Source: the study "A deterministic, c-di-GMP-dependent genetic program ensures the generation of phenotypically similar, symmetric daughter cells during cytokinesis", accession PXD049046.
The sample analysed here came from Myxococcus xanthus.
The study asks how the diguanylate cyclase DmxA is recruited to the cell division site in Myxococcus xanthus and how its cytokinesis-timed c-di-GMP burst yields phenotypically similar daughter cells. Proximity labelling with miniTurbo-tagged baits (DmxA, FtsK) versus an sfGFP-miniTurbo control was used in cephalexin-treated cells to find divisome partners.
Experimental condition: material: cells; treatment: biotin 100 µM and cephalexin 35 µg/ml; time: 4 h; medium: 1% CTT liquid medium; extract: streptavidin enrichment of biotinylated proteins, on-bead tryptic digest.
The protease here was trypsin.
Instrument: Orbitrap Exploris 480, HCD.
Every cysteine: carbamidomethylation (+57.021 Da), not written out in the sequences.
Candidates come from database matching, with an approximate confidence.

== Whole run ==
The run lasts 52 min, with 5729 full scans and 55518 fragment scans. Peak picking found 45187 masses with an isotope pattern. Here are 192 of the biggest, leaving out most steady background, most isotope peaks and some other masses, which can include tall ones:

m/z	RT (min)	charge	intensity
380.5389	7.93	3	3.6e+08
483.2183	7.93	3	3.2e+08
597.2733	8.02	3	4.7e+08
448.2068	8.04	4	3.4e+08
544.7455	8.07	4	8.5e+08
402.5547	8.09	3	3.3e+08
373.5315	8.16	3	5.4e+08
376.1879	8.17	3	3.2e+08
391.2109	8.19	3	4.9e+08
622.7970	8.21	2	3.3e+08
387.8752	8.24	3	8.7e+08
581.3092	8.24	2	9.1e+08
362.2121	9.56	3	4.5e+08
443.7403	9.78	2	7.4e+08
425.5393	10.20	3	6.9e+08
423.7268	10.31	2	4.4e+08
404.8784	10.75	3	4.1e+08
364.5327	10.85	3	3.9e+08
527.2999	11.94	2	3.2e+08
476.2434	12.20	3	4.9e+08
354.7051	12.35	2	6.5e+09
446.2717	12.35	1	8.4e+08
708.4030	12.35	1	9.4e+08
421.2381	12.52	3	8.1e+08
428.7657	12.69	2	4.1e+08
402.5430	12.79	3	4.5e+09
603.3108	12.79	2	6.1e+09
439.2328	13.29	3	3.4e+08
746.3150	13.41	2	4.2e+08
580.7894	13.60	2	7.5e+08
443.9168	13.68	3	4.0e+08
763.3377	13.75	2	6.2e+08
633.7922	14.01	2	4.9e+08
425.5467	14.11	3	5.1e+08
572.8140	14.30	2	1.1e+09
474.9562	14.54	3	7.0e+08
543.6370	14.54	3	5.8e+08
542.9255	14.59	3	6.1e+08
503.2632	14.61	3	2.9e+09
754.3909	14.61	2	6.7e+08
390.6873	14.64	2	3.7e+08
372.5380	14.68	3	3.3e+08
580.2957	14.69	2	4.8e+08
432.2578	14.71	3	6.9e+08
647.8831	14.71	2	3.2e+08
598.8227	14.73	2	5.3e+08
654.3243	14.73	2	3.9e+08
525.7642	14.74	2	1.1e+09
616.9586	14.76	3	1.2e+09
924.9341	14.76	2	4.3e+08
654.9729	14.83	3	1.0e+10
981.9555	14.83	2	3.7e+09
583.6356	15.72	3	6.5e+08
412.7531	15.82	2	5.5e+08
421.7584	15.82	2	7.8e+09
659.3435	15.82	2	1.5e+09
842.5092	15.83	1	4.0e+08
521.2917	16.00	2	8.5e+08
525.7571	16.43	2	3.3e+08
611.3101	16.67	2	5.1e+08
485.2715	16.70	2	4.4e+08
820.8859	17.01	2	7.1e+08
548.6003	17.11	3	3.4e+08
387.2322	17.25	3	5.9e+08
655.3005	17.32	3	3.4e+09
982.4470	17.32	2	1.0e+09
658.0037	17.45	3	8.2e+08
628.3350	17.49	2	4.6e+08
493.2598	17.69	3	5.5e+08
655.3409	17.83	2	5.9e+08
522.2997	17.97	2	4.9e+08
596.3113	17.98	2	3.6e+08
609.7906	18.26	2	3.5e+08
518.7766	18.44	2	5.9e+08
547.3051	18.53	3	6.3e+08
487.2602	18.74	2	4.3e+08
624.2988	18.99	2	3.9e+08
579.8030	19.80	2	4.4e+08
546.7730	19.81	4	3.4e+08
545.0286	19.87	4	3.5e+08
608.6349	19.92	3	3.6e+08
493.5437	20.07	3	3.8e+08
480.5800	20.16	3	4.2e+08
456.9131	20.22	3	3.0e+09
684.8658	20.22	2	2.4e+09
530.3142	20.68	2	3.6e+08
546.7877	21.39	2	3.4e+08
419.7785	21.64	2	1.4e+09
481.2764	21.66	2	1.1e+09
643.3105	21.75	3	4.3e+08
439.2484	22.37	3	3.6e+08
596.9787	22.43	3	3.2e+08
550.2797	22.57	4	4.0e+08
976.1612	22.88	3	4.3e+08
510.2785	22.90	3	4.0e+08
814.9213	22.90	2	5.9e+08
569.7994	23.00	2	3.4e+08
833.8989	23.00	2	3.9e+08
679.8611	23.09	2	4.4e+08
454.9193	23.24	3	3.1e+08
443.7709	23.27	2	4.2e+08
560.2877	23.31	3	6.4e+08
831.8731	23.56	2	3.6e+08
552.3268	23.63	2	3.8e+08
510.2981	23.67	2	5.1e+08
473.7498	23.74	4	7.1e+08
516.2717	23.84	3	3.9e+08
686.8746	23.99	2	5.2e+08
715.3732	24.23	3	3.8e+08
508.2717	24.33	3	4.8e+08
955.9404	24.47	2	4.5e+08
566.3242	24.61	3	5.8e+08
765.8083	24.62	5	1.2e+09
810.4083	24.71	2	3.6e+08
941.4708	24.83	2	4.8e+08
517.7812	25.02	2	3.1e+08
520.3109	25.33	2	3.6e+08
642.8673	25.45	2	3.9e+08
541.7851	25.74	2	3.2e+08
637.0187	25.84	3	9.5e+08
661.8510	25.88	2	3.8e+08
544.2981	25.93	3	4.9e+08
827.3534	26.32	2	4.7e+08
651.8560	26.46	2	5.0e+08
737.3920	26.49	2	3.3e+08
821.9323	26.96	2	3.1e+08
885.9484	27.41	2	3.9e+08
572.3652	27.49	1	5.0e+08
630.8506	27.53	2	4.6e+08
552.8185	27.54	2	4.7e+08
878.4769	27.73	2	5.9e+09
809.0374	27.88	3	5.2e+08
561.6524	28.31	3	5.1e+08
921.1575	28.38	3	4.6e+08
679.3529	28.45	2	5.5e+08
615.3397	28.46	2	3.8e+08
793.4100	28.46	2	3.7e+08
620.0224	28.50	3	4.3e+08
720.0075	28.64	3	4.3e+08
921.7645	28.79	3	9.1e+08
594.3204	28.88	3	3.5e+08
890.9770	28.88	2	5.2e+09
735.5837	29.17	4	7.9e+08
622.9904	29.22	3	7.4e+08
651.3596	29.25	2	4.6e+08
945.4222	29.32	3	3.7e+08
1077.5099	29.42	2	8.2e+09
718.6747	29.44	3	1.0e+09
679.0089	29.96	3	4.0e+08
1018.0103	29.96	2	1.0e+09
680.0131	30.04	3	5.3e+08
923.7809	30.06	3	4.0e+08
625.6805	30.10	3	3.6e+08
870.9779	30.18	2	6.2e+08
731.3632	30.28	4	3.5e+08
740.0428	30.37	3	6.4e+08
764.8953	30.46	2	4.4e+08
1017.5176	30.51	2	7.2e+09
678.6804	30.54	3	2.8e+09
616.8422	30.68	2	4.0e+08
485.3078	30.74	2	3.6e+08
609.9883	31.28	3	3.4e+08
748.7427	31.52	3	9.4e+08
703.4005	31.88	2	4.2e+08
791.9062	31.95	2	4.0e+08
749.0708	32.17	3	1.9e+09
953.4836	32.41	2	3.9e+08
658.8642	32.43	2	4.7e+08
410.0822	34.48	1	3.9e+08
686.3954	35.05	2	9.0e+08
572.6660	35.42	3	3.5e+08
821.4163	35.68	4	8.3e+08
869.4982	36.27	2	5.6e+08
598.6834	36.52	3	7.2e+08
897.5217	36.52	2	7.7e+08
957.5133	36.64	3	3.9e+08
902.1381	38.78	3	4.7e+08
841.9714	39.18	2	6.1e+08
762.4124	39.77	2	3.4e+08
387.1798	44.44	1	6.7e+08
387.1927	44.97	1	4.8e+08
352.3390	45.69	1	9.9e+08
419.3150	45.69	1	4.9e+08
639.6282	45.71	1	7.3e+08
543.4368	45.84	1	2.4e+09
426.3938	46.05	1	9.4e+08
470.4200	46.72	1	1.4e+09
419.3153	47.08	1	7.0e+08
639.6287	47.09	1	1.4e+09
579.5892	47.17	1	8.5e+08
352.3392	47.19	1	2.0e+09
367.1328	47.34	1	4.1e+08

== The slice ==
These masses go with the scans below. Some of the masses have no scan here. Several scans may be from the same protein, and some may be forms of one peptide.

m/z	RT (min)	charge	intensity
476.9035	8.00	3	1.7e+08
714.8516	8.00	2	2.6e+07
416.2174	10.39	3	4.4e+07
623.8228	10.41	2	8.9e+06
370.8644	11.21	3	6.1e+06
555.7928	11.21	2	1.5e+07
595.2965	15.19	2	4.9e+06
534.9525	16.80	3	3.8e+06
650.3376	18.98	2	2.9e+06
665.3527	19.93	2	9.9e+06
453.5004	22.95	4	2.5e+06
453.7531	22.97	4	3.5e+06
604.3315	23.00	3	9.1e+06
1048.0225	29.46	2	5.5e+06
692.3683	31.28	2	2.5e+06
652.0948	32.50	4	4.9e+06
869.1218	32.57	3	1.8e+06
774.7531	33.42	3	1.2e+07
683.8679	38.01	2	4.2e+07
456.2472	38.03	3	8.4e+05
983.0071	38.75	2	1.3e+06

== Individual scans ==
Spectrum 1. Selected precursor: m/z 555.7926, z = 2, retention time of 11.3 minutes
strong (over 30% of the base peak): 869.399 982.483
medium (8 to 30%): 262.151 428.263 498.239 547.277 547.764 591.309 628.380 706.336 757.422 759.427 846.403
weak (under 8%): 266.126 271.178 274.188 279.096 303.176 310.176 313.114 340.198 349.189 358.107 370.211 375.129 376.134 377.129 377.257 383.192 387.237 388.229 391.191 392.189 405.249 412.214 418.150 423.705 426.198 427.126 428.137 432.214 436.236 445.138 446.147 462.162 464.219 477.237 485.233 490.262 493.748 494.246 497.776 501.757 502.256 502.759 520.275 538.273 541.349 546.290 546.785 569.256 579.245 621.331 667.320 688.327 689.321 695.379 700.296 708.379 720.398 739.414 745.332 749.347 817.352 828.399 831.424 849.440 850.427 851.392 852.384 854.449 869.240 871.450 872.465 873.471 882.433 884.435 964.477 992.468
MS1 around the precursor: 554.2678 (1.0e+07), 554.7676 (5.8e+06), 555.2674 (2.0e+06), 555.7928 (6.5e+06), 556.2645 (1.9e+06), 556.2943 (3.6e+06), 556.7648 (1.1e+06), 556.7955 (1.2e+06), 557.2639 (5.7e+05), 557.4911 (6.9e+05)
Ion assignments: 262.151 [y2+] | 279.096 [YD internal] | 377.257 [a3+] | 387.237 [b3-H2O+] | 391.191 [y3+] | 405.249 [b3+] | 426.198 [y7-H2O++] | 490.262 [y4+] | 520.275 [b4+] | 546.785 [prec-H2O++] | 547.277 [prec-NH3++] | 591.309 [y5+] | 688.327 [y6-H2O+] | 706.336 [y6+] | 720.398 [b6+] | 831.424 [b7-H2O+] | 849.440 [b7+] | 851.392 [y7-H2O+] | 869.399 [y7+] | 964.477 [y8-H2O+] | 982.483 [y8+]
Peptide candidates:
1) KLYDTVESR: 99%
Source protein: Transcriptional regulator (MXAN_5814, Q1D072)

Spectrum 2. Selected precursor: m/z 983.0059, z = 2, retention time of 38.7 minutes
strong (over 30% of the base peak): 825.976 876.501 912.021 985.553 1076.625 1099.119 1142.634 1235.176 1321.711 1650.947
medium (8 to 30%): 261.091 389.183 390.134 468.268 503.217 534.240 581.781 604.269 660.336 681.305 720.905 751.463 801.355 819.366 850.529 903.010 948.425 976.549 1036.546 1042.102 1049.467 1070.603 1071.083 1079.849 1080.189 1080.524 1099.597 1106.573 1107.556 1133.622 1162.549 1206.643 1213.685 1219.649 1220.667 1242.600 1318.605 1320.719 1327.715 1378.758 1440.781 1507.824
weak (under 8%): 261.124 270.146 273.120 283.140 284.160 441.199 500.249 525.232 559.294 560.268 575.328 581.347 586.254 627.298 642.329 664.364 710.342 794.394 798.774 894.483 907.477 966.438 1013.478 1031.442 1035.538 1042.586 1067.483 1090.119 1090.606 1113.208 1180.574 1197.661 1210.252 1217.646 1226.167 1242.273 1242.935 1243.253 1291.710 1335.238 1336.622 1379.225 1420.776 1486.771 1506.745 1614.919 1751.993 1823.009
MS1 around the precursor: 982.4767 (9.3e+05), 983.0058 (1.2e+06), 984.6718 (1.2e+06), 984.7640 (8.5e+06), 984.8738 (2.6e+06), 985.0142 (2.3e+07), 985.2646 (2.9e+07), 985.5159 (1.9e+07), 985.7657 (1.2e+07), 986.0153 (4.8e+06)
Ion assignments: 441.199 [b4-H2O+] | 534.240 [y4+] | 627.298 [b6-H2O+] | 681.305 [y5+] | 794.394 [y6+] | 907.477 [y7+] | 1035.538 [y8+] | 1106.573 [y9+] | 1219.649 [y10+] | 1320.719 [y11+]
Peptide candidates:
1) EDLTSVTLAQIIFEEEK: 90%
Source protein: Transcriptional regulator (MXAN_5814, Q1D072)

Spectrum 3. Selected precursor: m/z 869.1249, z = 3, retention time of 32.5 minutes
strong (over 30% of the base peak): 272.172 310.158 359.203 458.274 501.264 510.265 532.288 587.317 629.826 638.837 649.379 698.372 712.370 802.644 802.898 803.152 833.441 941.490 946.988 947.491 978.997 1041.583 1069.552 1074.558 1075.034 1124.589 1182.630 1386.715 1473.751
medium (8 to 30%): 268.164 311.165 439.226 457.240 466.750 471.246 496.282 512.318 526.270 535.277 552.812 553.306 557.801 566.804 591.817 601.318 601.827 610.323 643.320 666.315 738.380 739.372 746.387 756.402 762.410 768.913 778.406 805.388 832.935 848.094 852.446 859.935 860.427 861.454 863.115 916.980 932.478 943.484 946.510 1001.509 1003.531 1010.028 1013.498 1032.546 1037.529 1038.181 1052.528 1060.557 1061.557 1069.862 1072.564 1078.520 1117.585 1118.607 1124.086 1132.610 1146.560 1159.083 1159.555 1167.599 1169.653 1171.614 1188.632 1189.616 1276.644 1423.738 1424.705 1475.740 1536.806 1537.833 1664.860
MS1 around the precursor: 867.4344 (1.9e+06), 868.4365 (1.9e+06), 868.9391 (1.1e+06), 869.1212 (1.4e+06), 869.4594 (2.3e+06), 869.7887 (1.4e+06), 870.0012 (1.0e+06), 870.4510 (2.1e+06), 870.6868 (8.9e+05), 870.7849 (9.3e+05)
Ion assignments: 272.172 [y2+] | 359.203 [y3+] | 458.274 [y4+] | 466.750 [b8++] | 471.246 [y6++] | 501.264 [b9-H2O++] | 510.265 [b9++] | 512.318 [b4+] | 526.270 [y7-H2O++] | 535.277 [y7++] | 557.801 [b10-H2O++] | 566.804 [b10++] | 587.317 [y5+] | 591.817 [y8++] | 601.318 [b11-H2O++] | 610.323 [b11++] | 629.826 [b12-H2O++] | 638.837 [b12++] | 649.379 [b5+] | 712.370 [b13++] | 768.913 [b14++] | 832.935 [b15++] | 833.441 [b15++ isotope] | 863.115 [prec-H2O+++] | 932.478 [b8+] | 941.490 [y6+] | 978.997 [y16++] | 1001.509 [b9-H2O+] | 1010.028 [b16++] | 1052.528 [y7-NH3+] | 1069.552 [y7+] | 1074.558 [b17++] | 1124.086 [b18++] | 1124.589 [b18++ isotope] | 1132.610 [b10+] | 1159.083 [b19-NH3++] | 1167.599 [b19++] | 1182.630 [y8+] | 1276.644 [b12+] | 1386.715 [y10+] | 1423.738 [b13+] | 1473.751 [y11+] | 1536.806 [b14+] | 1664.860 [b15+]
Peptide candidates:
1) EIIRHPGESISGFIQK[+226.0776]EVSPR: 90%
Source protein: Transcriptional regulator (MXAN_5814, Q1D072)

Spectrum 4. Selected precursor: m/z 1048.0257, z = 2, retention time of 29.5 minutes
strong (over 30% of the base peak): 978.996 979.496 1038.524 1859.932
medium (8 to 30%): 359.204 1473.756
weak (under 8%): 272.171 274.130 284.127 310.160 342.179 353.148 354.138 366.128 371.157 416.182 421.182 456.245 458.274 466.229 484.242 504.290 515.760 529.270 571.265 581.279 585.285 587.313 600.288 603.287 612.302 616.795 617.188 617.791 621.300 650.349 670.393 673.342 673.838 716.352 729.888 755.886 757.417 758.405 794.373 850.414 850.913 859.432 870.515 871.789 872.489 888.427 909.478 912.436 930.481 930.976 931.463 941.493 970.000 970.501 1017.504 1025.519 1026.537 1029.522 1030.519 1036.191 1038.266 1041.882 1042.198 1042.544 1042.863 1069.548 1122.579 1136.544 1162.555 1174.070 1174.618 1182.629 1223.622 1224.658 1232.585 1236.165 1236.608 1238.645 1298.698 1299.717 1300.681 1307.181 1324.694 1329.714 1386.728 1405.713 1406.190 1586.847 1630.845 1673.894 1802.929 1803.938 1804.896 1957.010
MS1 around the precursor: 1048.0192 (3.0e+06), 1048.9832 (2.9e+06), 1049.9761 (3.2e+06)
Ion assignments: 272.171 [y2+] | 274.130 [b3-H2O+] | 284.127 [PGE internal] | 342.179 [y3-NH3+] | 359.204 [y3+] | 371.157 [PGES internal] | 421.182 [b4+] | 458.274 [y4+] | 484.242 [PGESI internal] | 587.313 [y5+] | 603.287 [b6-H2O+] | 621.300 [b6+] | 859.432 [b14-H2O++] | 912.436 [b9+] | 930.481 [y15++] | 930.976 [y15++ isotope] | 941.493 [y6+] | 970.000 [y16-H2O++] | 970.501 [y16-NH3++] | 978.996 [y16++] | 979.496 [y16++ isotope] | 1025.519 [b10+] | 1038.524 [prec-H2O++] | 1069.548 [y7+] | 1136.544 [b11-NH3+] | 1182.629 [y8+] | 1329.714 [y9+] | 1386.728 [y10+] | 1473.756 [y11+] | 1586.847 [y12+] | 1673.894 [y13+] | 1802.929 [y14+] | 1803.938 [y14+ isotope] | 1804.896 [b15-H2O+] | 1859.932 [y15+] | 1957.010 [y16+]
Peptide candidates:
1) HPGESISGFIQK[+226.0776]EVSPR via the M+1 peak: 90%
Source protein: Transcriptional regulator (MXAN_5814, Q1D072)

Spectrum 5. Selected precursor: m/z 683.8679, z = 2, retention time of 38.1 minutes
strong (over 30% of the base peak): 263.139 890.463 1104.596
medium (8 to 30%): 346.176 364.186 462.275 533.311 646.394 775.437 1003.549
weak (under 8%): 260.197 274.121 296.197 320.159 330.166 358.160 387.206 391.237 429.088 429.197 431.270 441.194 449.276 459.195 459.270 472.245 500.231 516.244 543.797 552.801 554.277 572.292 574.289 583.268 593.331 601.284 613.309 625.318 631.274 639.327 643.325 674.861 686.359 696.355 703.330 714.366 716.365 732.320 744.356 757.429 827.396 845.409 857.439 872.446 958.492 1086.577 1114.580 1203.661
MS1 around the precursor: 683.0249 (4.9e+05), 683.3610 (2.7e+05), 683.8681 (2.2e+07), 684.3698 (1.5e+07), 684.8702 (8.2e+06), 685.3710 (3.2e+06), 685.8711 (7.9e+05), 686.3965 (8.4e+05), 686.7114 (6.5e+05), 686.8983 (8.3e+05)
Ion assignments: 260.197 [y2+] | 263.139 [b2+] | 274.121 [AAM internal] | 330.166 [TLD internal] | 346.176 [b3-H2O+] | 358.160 [LDE internal] | 364.186 [b3+] | 387.206 [IAAM internal] | 391.237 [y3+] | 429.197 [DEIA internal] | 462.275 [y4+] | 533.311 [y5+] | 543.797 [y10-H2O++] | 552.801 [y10++] | 574.289 [b5-H2O+] | 593.331 [y11-H2O++] | 646.394 [y6+] | 674.861 [prec-H2O++] | 703.330 [b6-H2O+] | 757.429 [y7-H2O+] | 775.437 [y7+] | 872.446 [y8-H2O+] | 890.463 [y8+] | 958.492 [b9-H2O+] | 1003.549 [y9+] | 1086.577 [y10-H2O+] | 1104.596 [y10+] | 1203.661 [y11+]
Peptide candidates:
1) YVTLDEIAAMIK: 99%
Source protein: Transcriptional regulator (MXAN_5814, Q1D072)

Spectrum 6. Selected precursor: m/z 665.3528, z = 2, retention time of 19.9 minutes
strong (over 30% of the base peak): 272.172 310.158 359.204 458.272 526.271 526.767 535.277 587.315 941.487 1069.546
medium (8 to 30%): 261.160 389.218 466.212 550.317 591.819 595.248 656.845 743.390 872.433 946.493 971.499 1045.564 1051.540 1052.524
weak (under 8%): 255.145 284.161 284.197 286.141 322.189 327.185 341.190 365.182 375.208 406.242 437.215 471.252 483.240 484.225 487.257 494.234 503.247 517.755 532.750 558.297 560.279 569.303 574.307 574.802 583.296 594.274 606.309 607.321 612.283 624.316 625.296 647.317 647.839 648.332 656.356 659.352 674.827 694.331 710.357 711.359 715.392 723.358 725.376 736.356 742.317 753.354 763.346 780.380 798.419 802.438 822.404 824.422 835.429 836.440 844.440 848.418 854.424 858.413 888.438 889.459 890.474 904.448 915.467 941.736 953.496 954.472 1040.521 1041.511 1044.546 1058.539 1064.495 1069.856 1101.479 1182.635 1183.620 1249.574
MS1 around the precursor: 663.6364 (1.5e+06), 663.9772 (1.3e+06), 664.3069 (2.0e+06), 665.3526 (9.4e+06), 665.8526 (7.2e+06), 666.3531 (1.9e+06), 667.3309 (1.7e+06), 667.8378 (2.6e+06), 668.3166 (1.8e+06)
Compared with scan 3, the neutral mass is about 1275.66 Da lighter. Shared peaks include that scan's y4+, y5+, y6+, y6++, y7+, y7++, y8+ and y8++.
Ion assignments: 255.145 [y2-NH3+] | 261.160 [b2+] | 272.172 [y2+] | 284.161 [VSP internal] | 341.190 [y3-H2O+] | 359.204 [y3+] | 389.218 [b3+] | 458.272 [y4+] | 466.212 [K[+226.0776]E-H2O internal] | 471.252 [y6++] | 483.240 [QK[+226.0776] internal] | 484.225 [K[+226.0776]E internal] | 526.271 [y7-H2O++] | 526.767 [y7-NH3++] | 535.277 [y7++] | 569.303 [y5-H2O+] | 587.315 [y5+] | 591.819 [y8++] | 594.274 [QK[+226.0776]E-H2O internal] | 612.283 [QK[+226.0776]E internal] | 656.845 [prec-NH3++] | 715.392 [a4+] | 725.376 [b4-H2O+] | 743.390 [b4+] | 844.440 [a5+] | 854.424 [b5-H2O+] | 872.433 [b5+] | 941.487 [y6+] | 953.496 [b6-H2O+] | 954.472 [b6-NH3+] | 971.499 [b6+] | 1040.521 [b7-H2O+] | 1041.511 [b7-NH3+] | 1051.540 [y7-H2O+] | 1052.524 [y7-NH3+] | 1058.539 [b7+] | 1069.546 [y7+] | 1182.635 [y8+]
Peptide candidates:
1) FIQK[+226.0776]EVSPR: 90%
Source protein: Transcriptional regulator (MXAN_5814, Q1D072)

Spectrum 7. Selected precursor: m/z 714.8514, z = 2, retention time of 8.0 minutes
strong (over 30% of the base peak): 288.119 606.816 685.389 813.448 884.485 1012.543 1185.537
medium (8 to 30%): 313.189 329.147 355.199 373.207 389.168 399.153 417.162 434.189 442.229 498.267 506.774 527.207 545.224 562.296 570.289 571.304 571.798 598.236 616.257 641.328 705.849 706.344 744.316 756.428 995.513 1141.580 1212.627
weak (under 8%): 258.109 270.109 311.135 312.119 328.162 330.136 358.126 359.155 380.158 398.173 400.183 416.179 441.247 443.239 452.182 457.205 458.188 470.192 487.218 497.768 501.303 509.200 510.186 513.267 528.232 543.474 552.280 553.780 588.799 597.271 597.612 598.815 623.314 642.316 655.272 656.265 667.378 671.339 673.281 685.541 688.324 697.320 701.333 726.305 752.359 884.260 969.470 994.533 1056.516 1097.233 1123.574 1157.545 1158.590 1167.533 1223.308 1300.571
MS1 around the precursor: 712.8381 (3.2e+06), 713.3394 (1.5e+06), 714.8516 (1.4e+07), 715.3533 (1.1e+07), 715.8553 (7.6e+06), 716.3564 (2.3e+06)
Ion assignments: 258.109 [EQ internal] | 270.109 [b3-H2O+] | 288.119 [b3+] | 311.135 [AEQ-H2O internal] | 313.189 [PSK internal] | 328.162 [QAGA internal] | 329.147 [AEQ internal] | 355.199 [y3-H2O+] | 373.207 [y3+] | 389.168 [a4+] | 399.153 [b4-H2O+] | 400.183 [AEQA internal] | 417.162 [b4+] | 442.229 [PSKE internal] | 458.188 [EAEQ internal] | 497.768 [y10-H2O++] | 498.267 [y10-NH3++] | 501.303 [y4+] | 506.774 [y10++] | 527.207 [b5-H2O+] | 545.224 [b5+] | 562.296 [y11-H2O++] | 571.304 [y11++] | 606.816 [y12++] | 616.257 [b6+] | 655.272 [b7-H2O+] | 667.378 [y6-H2O+] | 671.339 [y13++] | 673.281 [b7+] | 685.389 [y6+] | 705.849 [prec-H2O++] | 706.344 [prec-NH3++] | 726.305 [b8-H2O+] | 744.316 [b8+] | 756.428 [y7+] | 813.448 [y8+] | 884.485 [y9+] | 994.533 [y10-H2O+] | 995.513 [y10-NH3+] | 1012.543 [y10+] | 1123.574 [y11-H2O+] | 1141.580 [y11+] | 1157.545 [a12+] | 1167.533 [b12-H2O+] | 1185.537 [b12+] | 1212.627 [y12+]
Peptide candidates:
1) SEAEQAGAPSKEPK: 99%
Source protein: Transcriptional regulator (MXAN_5814, Q1D072)

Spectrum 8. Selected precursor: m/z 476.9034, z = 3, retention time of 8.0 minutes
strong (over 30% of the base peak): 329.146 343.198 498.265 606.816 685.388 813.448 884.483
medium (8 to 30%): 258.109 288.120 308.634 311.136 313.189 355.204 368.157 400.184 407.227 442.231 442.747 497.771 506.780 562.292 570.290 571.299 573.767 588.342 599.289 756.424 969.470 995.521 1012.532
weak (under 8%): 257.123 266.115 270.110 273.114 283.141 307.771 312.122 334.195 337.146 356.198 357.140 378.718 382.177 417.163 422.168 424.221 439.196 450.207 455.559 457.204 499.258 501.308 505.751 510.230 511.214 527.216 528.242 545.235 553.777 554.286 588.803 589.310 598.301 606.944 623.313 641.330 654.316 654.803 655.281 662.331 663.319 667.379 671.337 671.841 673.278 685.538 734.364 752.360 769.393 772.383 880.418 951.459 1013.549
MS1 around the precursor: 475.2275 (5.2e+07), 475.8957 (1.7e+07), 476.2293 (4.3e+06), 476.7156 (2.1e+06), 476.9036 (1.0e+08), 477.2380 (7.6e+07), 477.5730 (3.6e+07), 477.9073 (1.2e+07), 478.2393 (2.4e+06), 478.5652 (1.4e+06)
The same neutral mass as scan 7, at another charge and at about the same time. The peaks in common include that scan's y7+, y8+, y9+, y10+, y10++, y11++, y12++ and y13++.
Ion assignments: 257.123 [QAG internal] | 258.109 [EQ internal] | 270.110 [b3-H2O+] | 288.120 [b3+] | 311.136 [AEQ-H2O internal] | 313.189 [PSK internal] | 329.146 [AEQ internal] | 334.195 [y6-H2O++] | 343.198 [y6++] | 355.204 [y3-H2O+] | 378.718 [y7++] | 400.184 [AEQA internal] | 407.227 [y8++] | 417.163 [b4+] | 442.231 [PSKE internal] | 442.747 [y9++] | 497.771 [y10-H2O++] | 498.265 [y10-NH3++] | 501.308 [y4+] | 506.780 [y10++] | 527.216 [b5-H2O+] | 562.292 [y11-H2O++] | 571.299 [y11++] | 588.342 [y5+] | 598.301 [y12-NH3++] | 606.816 [y12++] | 662.331 [y13-H2O++] | 667.379 [y6-H2O+] | 671.337 [y13++] | 671.841 [y13++ isotope] | 673.278 [b7+] | 685.388 [y6+] | 756.424 [y7+] | 813.448 [y8+] | 884.483 [y9+] | 995.521 [y10-NH3+] | 1012.532 [y10+]
Peptide candidates:
1) SEAEQAGAPSKEPK: 99%
Source protein: Transcriptional regulator (MXAN_5814, Q1D072)

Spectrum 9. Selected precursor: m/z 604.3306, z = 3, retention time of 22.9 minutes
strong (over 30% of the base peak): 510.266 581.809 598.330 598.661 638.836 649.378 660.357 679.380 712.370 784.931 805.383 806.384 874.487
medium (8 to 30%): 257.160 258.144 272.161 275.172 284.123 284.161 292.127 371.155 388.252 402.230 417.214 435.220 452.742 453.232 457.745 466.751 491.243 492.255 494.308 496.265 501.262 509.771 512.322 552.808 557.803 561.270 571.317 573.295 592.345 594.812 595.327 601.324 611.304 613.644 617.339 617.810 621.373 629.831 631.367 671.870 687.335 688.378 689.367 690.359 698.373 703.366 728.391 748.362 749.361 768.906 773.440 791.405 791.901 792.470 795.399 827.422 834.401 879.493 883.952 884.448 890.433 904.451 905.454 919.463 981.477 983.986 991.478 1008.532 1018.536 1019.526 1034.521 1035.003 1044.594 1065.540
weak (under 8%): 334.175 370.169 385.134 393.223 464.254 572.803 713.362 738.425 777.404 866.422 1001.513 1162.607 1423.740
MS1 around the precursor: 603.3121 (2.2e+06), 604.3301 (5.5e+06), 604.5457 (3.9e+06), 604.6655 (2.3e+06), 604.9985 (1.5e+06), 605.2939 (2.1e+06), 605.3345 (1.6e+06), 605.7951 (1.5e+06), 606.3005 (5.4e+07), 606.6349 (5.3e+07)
Against scan 3, this peptide measures about 794.38 Da lighter. Shared peaks include that scan's b4+, b5+, b8++, b9++, b12++, b13+, b13++ and b14++. Moved by the same mass, divided by the ion's charge: that scan's y7+ to 275.172 (y2+ here), y8+ to 388.252 (y3+ here), y10+ to 592.345 (y5+ here), y11+ to 679.380 (y6+ here), y16++ to 581.809 (y11++ here).
Ion assignments: 257.160 [y2-H2O+] | 258.144 [y2-NH3+] | 275.172 [y2+] | 284.123 [PGE internal] | 292.127 [SGF internal] | 371.155 [PGES internal] | 388.252 [y3+] | 393.223 [b7-H2O++] | 402.230 [b7++] | 457.745 [b8-H2O++] | 466.751 [b8++] | 494.308 [b4-H2O+] | 501.262 [b9-H2O++] | 510.266 [b9++] | 512.322 [b4+] | 557.803 [b10-H2O++] | 572.803 [y11-H2O++] | 573.295 [y11-NH3++] | 581.809 [y11++] | 592.345 [y5+] | 598.330 [prec-H2O+++] | 598.661 [prec-NH3+++] | 601.324 [b11-H2O++] | 629.831 [b12-H2O++] | 631.367 [b5-H2O+] | 638.836 [b12++] | 649.378 [b5+] | 679.380 [y6+] | 703.366 [b13-H2O++] | 712.370 [b13++] | 728.391 [y13++] | 768.906 [b14++] | 784.931 [y14++] | 879.493 [y8+] | 1001.513 [b9-H2O+] | 1008.532 [y9+] | 1019.526 [b9+] | 1162.607 [y11+] | 1423.740 [b13+]
Peptide candidates:
1) EIIRHPGESISGFIQK: 99%
Source protein: Transcriptional regulator (MXAN_5814, Q1D072)
Apparently also in the isolation window: STLVGHDTFTK (2+, m/z 603.31): 611.304 [y5+] | 748.362 [y6+] | 805.383 [y7+] | 904.451 [y8+]

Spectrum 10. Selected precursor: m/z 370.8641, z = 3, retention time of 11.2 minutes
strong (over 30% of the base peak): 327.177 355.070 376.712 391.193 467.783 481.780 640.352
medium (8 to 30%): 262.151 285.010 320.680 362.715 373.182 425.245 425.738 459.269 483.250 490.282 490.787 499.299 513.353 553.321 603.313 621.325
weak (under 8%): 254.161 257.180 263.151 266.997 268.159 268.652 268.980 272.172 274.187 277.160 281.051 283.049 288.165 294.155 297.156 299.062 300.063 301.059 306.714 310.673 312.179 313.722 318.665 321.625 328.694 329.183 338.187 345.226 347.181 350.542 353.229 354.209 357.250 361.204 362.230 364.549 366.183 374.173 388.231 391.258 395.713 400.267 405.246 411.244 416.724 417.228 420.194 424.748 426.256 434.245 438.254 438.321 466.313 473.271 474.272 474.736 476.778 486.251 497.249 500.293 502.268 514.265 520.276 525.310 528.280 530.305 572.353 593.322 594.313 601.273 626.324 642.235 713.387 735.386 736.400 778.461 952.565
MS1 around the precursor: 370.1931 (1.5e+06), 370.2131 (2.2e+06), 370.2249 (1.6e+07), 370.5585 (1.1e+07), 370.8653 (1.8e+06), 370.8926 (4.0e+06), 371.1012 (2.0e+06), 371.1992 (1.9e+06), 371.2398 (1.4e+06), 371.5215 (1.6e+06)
The same neutral mass as scan 1, in a different charge state and at about the same time. The peaks in common include scan 1's b3+, b4+, y2+ and y3+.
Ion assignments: 262.151 [y2+] | 373.182 [y3-H2O+] | 391.193 [y3+] | 405.246 [b3+] | 502.268 [b4-H2O+] | 520.276 [b4+] | 603.313 [b5-H2O+] | 621.325 [b5+]
Peptide candidates:
1) KLYDTVESR: 95%
Source protein: Transcriptional regulator (MXAN_5814, Q1D072)

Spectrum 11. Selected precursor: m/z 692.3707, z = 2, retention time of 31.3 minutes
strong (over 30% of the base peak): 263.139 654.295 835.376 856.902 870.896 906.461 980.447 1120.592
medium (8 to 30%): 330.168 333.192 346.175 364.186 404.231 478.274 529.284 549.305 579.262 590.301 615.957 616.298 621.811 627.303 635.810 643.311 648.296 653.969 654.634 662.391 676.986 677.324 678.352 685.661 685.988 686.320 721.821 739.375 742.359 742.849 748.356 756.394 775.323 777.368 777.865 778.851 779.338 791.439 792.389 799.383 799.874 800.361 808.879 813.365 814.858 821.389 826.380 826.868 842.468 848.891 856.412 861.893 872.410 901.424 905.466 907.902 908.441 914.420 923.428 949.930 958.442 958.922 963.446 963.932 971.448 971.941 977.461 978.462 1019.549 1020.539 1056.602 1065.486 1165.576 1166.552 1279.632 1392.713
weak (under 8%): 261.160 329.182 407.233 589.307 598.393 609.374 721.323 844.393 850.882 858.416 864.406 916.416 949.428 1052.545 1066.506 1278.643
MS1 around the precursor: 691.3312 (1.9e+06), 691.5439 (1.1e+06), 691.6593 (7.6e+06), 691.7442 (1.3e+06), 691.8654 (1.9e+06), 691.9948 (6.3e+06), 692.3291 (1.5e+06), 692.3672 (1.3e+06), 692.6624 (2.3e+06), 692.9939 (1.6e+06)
Ion assignments: 263.139 [b2+] | 346.175 [b3-H2O+] | 364.186 [b3+] | 407.233 [y3+] | 478.274 [y4+] | 549.305 [y5+] | 598.393 [y6-CH4SO+] | 662.391 [y6+] | 791.439 [y7+] | 842.468 [y8-CH4SO+] | 905.466 [b8+] | 906.461 [y8+] | 1019.549 [y9+] | 1120.592 [y10+]
Peptide candidates:
1) YVTLDEIAAM[+15.9949]IK via the M+1 peak: 99%
Source protein: Transcriptional regulator (MXAN_5814, Q1D072)

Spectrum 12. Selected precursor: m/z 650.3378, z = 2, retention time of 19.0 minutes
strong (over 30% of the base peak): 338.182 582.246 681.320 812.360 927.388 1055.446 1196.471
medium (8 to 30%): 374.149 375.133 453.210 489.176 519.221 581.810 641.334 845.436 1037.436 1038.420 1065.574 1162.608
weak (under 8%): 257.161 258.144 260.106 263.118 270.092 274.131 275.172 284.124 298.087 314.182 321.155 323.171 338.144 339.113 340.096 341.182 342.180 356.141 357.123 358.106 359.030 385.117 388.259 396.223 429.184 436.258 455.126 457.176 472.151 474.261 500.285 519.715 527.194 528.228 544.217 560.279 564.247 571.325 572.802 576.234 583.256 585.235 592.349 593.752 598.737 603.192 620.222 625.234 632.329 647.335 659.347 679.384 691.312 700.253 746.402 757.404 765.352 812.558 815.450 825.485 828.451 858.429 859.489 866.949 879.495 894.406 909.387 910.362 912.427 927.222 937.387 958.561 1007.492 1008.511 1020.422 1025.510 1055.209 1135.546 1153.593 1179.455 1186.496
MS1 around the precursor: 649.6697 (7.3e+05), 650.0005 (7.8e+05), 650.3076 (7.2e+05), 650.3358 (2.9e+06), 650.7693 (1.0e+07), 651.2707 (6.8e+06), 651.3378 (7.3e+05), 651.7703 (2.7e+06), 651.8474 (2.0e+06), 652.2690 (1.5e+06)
Compared with scan 9, the neutral mass is about 511.31 Da lighter. Shared peaks include that scan's y2+, y3+, y5+, y6+, y8+, y11+ and y11++. Moved by the same mass: scan 9's b13+ to 912.427 (b9+ here).
Ion assignments: 257.161 [y2-H2O+] | 258.144 [y2-NH3+] | 274.131 [b3-H2O+] | 275.172 [y2+] | 388.259 [y3+] | 572.802 [y11-H2O++] | 581.810 [y11++] | 592.349 [y5+] | 641.334 [prec-H2O++] | 679.384 [y6+] | 765.352 [b8+] | 879.495 [y8+] | 894.406 [b9-H2O+] | 912.427 [b9+] | 1007.492 [b10-H2O+] | 1025.510 [b10+] | 1065.574 [y10+] | 1135.546 [b11-H2O+] | 1162.608 [y11+]
Peptide candidates:
1) HPGESISGFIQK: 90%
Source protein: Transcriptional regulator (MXAN_5814, Q1D072)
Apparently also in the isolation window: NMQDMVEDYR (2+, m/z 650.77): 338.182 [y2+] | 374.149 [b3+] | 453.210 [y3+] | 489.176 [b4+] | 620.222 [b5+] | 681.320 [y5+] | 812.360 [y6+] | 927.388 [y7+] | 1055.446 [y8+] | 1186.496 [y9+]

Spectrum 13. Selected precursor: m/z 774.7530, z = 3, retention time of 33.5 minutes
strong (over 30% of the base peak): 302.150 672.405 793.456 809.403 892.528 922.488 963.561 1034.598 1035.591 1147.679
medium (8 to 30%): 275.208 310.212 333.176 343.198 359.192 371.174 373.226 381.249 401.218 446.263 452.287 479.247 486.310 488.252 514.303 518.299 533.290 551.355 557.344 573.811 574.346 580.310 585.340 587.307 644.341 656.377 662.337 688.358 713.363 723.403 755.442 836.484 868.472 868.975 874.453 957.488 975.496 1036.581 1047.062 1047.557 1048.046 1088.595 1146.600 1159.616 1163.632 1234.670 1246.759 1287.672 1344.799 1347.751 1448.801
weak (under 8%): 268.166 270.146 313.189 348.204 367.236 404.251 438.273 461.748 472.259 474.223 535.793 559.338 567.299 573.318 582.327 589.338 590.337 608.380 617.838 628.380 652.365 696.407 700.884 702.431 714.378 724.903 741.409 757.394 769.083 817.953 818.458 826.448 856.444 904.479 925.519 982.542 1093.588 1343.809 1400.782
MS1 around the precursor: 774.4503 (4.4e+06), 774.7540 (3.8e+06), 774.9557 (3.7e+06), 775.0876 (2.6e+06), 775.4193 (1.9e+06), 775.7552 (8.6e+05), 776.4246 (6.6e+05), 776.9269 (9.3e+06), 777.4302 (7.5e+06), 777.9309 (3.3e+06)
Ion assignments: 275.208 [y2+] | 313.189 [LAQ internal] | 359.192 [b3+] | 404.251 [y3+] | 461.748 [y7++] | 474.223 [b4+] | 479.247 [b9-H2O++] | 488.252 [b9++] | 518.299 [y8++] | 533.290 [y4+] | 535.793 [b10-H2O++] | 573.318 [y9-H2O++] | 573.811 [y9-NH3++] | 580.310 [b11++] | 582.327 [y9++] | 587.307 [b5+] | 617.838 [y10++] | 644.341 [b12++] | 662.337 [y5+] | 688.358 [b6+] | 700.884 [b13++] | 724.903 [y12++] | 769.083 [prec-NH3+++] | 809.403 [y6+] | 817.953 [y14++] | 818.458 [y14++ isotope] | 856.444 [b8-H2O+] | 868.472 [y15++] | 868.975 [y15++ isotope] | 874.453 [b8+] | 904.479 [y7-H2O+] | 922.488 [y7+] | 957.488 [b9-H2O+] | 975.496 [b9+] | 982.542 [y17++] | 1035.591 [y8+] | 1047.062 [y18++] | 1047.557 [y18++ isotope] | 1088.595 [b10+] | 1146.600 [y9-NH3+] | 1159.616 [b11+] | 1163.632 [y9+] | 1234.670 [y10+] | 1287.672 [b12+] | 1347.751 [y11+] | 1400.782 [b13+] | 1448.801 [y12+]
Peptide candidates:
1) TKEDLTSVTLAQIIFEEEKK: 99%
Source protein: Transcriptional regulator (MXAN_5814, Q1D072)

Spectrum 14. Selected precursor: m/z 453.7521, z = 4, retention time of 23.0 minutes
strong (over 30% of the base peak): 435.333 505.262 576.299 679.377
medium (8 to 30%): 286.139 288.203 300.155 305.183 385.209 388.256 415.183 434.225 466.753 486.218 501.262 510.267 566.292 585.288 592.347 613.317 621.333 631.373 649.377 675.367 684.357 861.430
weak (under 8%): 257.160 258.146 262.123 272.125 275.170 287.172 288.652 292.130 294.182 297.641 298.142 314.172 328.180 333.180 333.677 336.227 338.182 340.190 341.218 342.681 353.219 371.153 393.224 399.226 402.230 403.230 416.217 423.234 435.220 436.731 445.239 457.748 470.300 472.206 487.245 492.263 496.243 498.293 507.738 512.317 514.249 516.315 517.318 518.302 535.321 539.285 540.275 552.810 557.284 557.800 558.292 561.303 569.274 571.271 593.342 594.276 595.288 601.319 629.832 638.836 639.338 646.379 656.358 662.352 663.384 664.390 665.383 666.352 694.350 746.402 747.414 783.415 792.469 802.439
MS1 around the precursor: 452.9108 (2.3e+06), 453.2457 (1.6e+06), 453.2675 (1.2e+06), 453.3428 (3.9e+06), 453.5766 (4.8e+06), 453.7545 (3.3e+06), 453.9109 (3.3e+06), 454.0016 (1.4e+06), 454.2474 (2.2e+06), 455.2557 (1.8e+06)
Ion assignments: 257.160 [y2-H2O+] | 258.146 [y2-NH3+] | 275.170 [y2+] | 292.130 [SGF internal] | 340.190 [y6++] | 371.153 [PGES internal] | 388.256 [y3+] | 393.224 [b7-H2O++] | 402.230 [b7++] | 457.748 [b8-H2O++] | 466.753 [b8++] | 501.262 [b9-H2O++] | 510.267 [b9++] | 512.317 [b4+] | 518.302 [y4-NH3+] | 535.321 [y4+] | 557.800 [b10-H2O++] | 558.292 [b10-NH3++] | 571.271 [PGESIS internal] | 592.347 [y5+] | 601.319 [b11-H2O++] | 629.832 [b12-H2O++] | 631.373 [b5-H2O+] | 638.836 [b12++] | 639.338 [b12++ isotope] | 649.377 [b5+] | 662.352 [y6-NH3+] | 679.377 [y6+] | 792.469 [y7+]
Peptide candidates:
1) EIIRHPGESISGFIQK via the M+1 peak: 99%
Source protein: Transcriptional regulator (MXAN_5814, Q1D072)

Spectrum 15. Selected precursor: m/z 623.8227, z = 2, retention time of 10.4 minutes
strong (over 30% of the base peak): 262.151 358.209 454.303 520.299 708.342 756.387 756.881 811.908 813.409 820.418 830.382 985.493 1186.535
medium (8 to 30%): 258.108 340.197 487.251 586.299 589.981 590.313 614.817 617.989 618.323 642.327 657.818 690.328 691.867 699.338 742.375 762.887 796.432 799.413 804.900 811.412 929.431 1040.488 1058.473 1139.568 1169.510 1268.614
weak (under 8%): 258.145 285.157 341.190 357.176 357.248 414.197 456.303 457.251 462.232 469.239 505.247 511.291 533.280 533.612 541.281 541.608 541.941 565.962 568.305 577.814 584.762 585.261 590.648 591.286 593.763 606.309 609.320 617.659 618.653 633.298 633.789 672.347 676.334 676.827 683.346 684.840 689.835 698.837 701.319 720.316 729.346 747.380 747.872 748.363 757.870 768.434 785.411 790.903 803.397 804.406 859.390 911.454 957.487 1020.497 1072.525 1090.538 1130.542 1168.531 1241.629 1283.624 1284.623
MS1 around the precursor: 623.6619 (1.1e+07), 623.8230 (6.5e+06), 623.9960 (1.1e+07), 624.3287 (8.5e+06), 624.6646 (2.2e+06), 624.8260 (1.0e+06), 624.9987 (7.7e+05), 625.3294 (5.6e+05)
Ion assignments: 258.145 [b3+] | 262.151 [y2+] | 462.232 [y4+] | 614.817 [prec-H2O++] | 720.316 [y6+] | 785.411 [b7+] | 859.390 [y7-NH3+] | 985.493 [b9+] | 1072.525 [b10+] | 1130.542 [y10-NH3+]
Peptide candidates:
1) VASIREEAESR: 90%
Source protein: Transcriptional regulator (MXAN_5814, Q1D072)

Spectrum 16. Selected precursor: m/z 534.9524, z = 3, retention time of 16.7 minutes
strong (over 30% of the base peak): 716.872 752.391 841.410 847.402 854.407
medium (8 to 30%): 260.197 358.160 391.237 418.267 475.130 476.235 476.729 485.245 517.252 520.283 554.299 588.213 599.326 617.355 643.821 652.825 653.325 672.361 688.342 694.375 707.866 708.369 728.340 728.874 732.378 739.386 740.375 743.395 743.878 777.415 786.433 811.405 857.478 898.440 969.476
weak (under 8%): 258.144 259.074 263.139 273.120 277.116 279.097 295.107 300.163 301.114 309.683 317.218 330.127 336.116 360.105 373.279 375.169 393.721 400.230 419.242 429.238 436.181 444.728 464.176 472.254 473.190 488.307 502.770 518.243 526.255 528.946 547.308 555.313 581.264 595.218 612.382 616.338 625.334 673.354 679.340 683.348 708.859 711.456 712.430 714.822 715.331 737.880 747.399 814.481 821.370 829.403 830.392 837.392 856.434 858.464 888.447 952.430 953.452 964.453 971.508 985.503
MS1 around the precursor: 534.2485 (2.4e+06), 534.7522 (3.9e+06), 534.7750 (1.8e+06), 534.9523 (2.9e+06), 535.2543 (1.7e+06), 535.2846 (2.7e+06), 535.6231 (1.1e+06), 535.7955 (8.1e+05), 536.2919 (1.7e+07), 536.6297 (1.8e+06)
Ion assignments: 258.144 [b3+] | 309.683 [y5++] | 330.127 [EEA internal] | 472.254 [SRLD internal] | 528.946 [prec-H2O+++] | 673.354 [y11++] | 707.866 [y12-H2O++] | 708.369 [y12-NH3++] | 716.872 [y12++] | 728.874 [b13++] | 743.395 [y13-H2O++] | 743.878 [y13-NH3++] | 747.399 [y6+] | 752.391 [y13++] | 985.503 [b9+]
Peptide candidates:
1) VASIREEAESRLDK: 90%
Source protein: Transcriptional regulator (MXAN_5814, Q1D072)

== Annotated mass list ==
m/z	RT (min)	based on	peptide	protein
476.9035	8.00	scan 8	SEAEQAGAPSKEPK	Transcriptional regulator (Q1D072)
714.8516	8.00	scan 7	SEAEQAGAPSKEPK	Transcriptional regulator (Q1D072)
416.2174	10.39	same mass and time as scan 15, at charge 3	VASIREEAESR	Transcriptional regulator (Q1D072)
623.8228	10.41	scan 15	VASIREEAESR	Transcriptional regulator (Q1D072)
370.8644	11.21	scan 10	KLYDTVESR	Transcriptional regulator (Q1D072)
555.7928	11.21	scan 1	KLYDTVESR	Transcriptional regulator (Q1D072)
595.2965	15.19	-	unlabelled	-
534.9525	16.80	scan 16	VASIREEAESRLDK	Transcriptional regulator (Q1D072)
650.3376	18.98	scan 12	HPGESISGFIQK	Transcriptional regulator (Q1D072)
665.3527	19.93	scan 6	FIQK[+226.0776]EVSPR	Transcriptional regulator (Q1D072)
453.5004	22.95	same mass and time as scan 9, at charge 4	EIIRHPGESISGFIQK	Transcriptional regulator (Q1D072)
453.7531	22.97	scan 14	EIIRHPGESISGFIQK via the M+1 peak	Transcriptional regulator (Q1D072)
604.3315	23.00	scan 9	EIIRHPGESISGFIQK	Transcriptional regulator (Q1D072)
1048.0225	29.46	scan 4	HPGESISGFIQK[+226.0776]EVSPR via the M+1 peak	Transcriptional regulator (Q1D072)
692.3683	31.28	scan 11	YVTLDEIAAM[+15.9949]IK via the M+1 peak	Transcriptional regulator (Q1D072)
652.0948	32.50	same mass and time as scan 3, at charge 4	EIIRHPGESISGFIQK[+226.0776]EVSPR	Transcriptional regulator (Q1D072)
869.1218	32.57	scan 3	EIIRHPGESISGFIQK[+226.0776]EVSPR	Transcriptional regulator (Q1D072)
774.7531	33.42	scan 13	TKEDLTSVTLAQIIFEEEKK	Transcriptional regulator (Q1D072)
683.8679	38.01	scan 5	YVTLDEIAAMIK	Transcriptional regulator (Q1D072)
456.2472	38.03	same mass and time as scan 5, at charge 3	YVTLDEIAAMIK	Transcriptional regulator (Q1D072)
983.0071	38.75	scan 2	EDLTSVTLAQIIFEEEK	Transcriptional regulator (Q1D072)

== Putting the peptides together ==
- Scans 1, 2, 3, 4, 5, 6, 7, 8, 9, 10, 11, 12, 13, 14, 15 and 16: 12 peptides of Transcriptional regulator (MXAN_5814, Q1D072). These scans cover residues 2-15, 24-44, 56-75 and 86-120 of its 225 residues.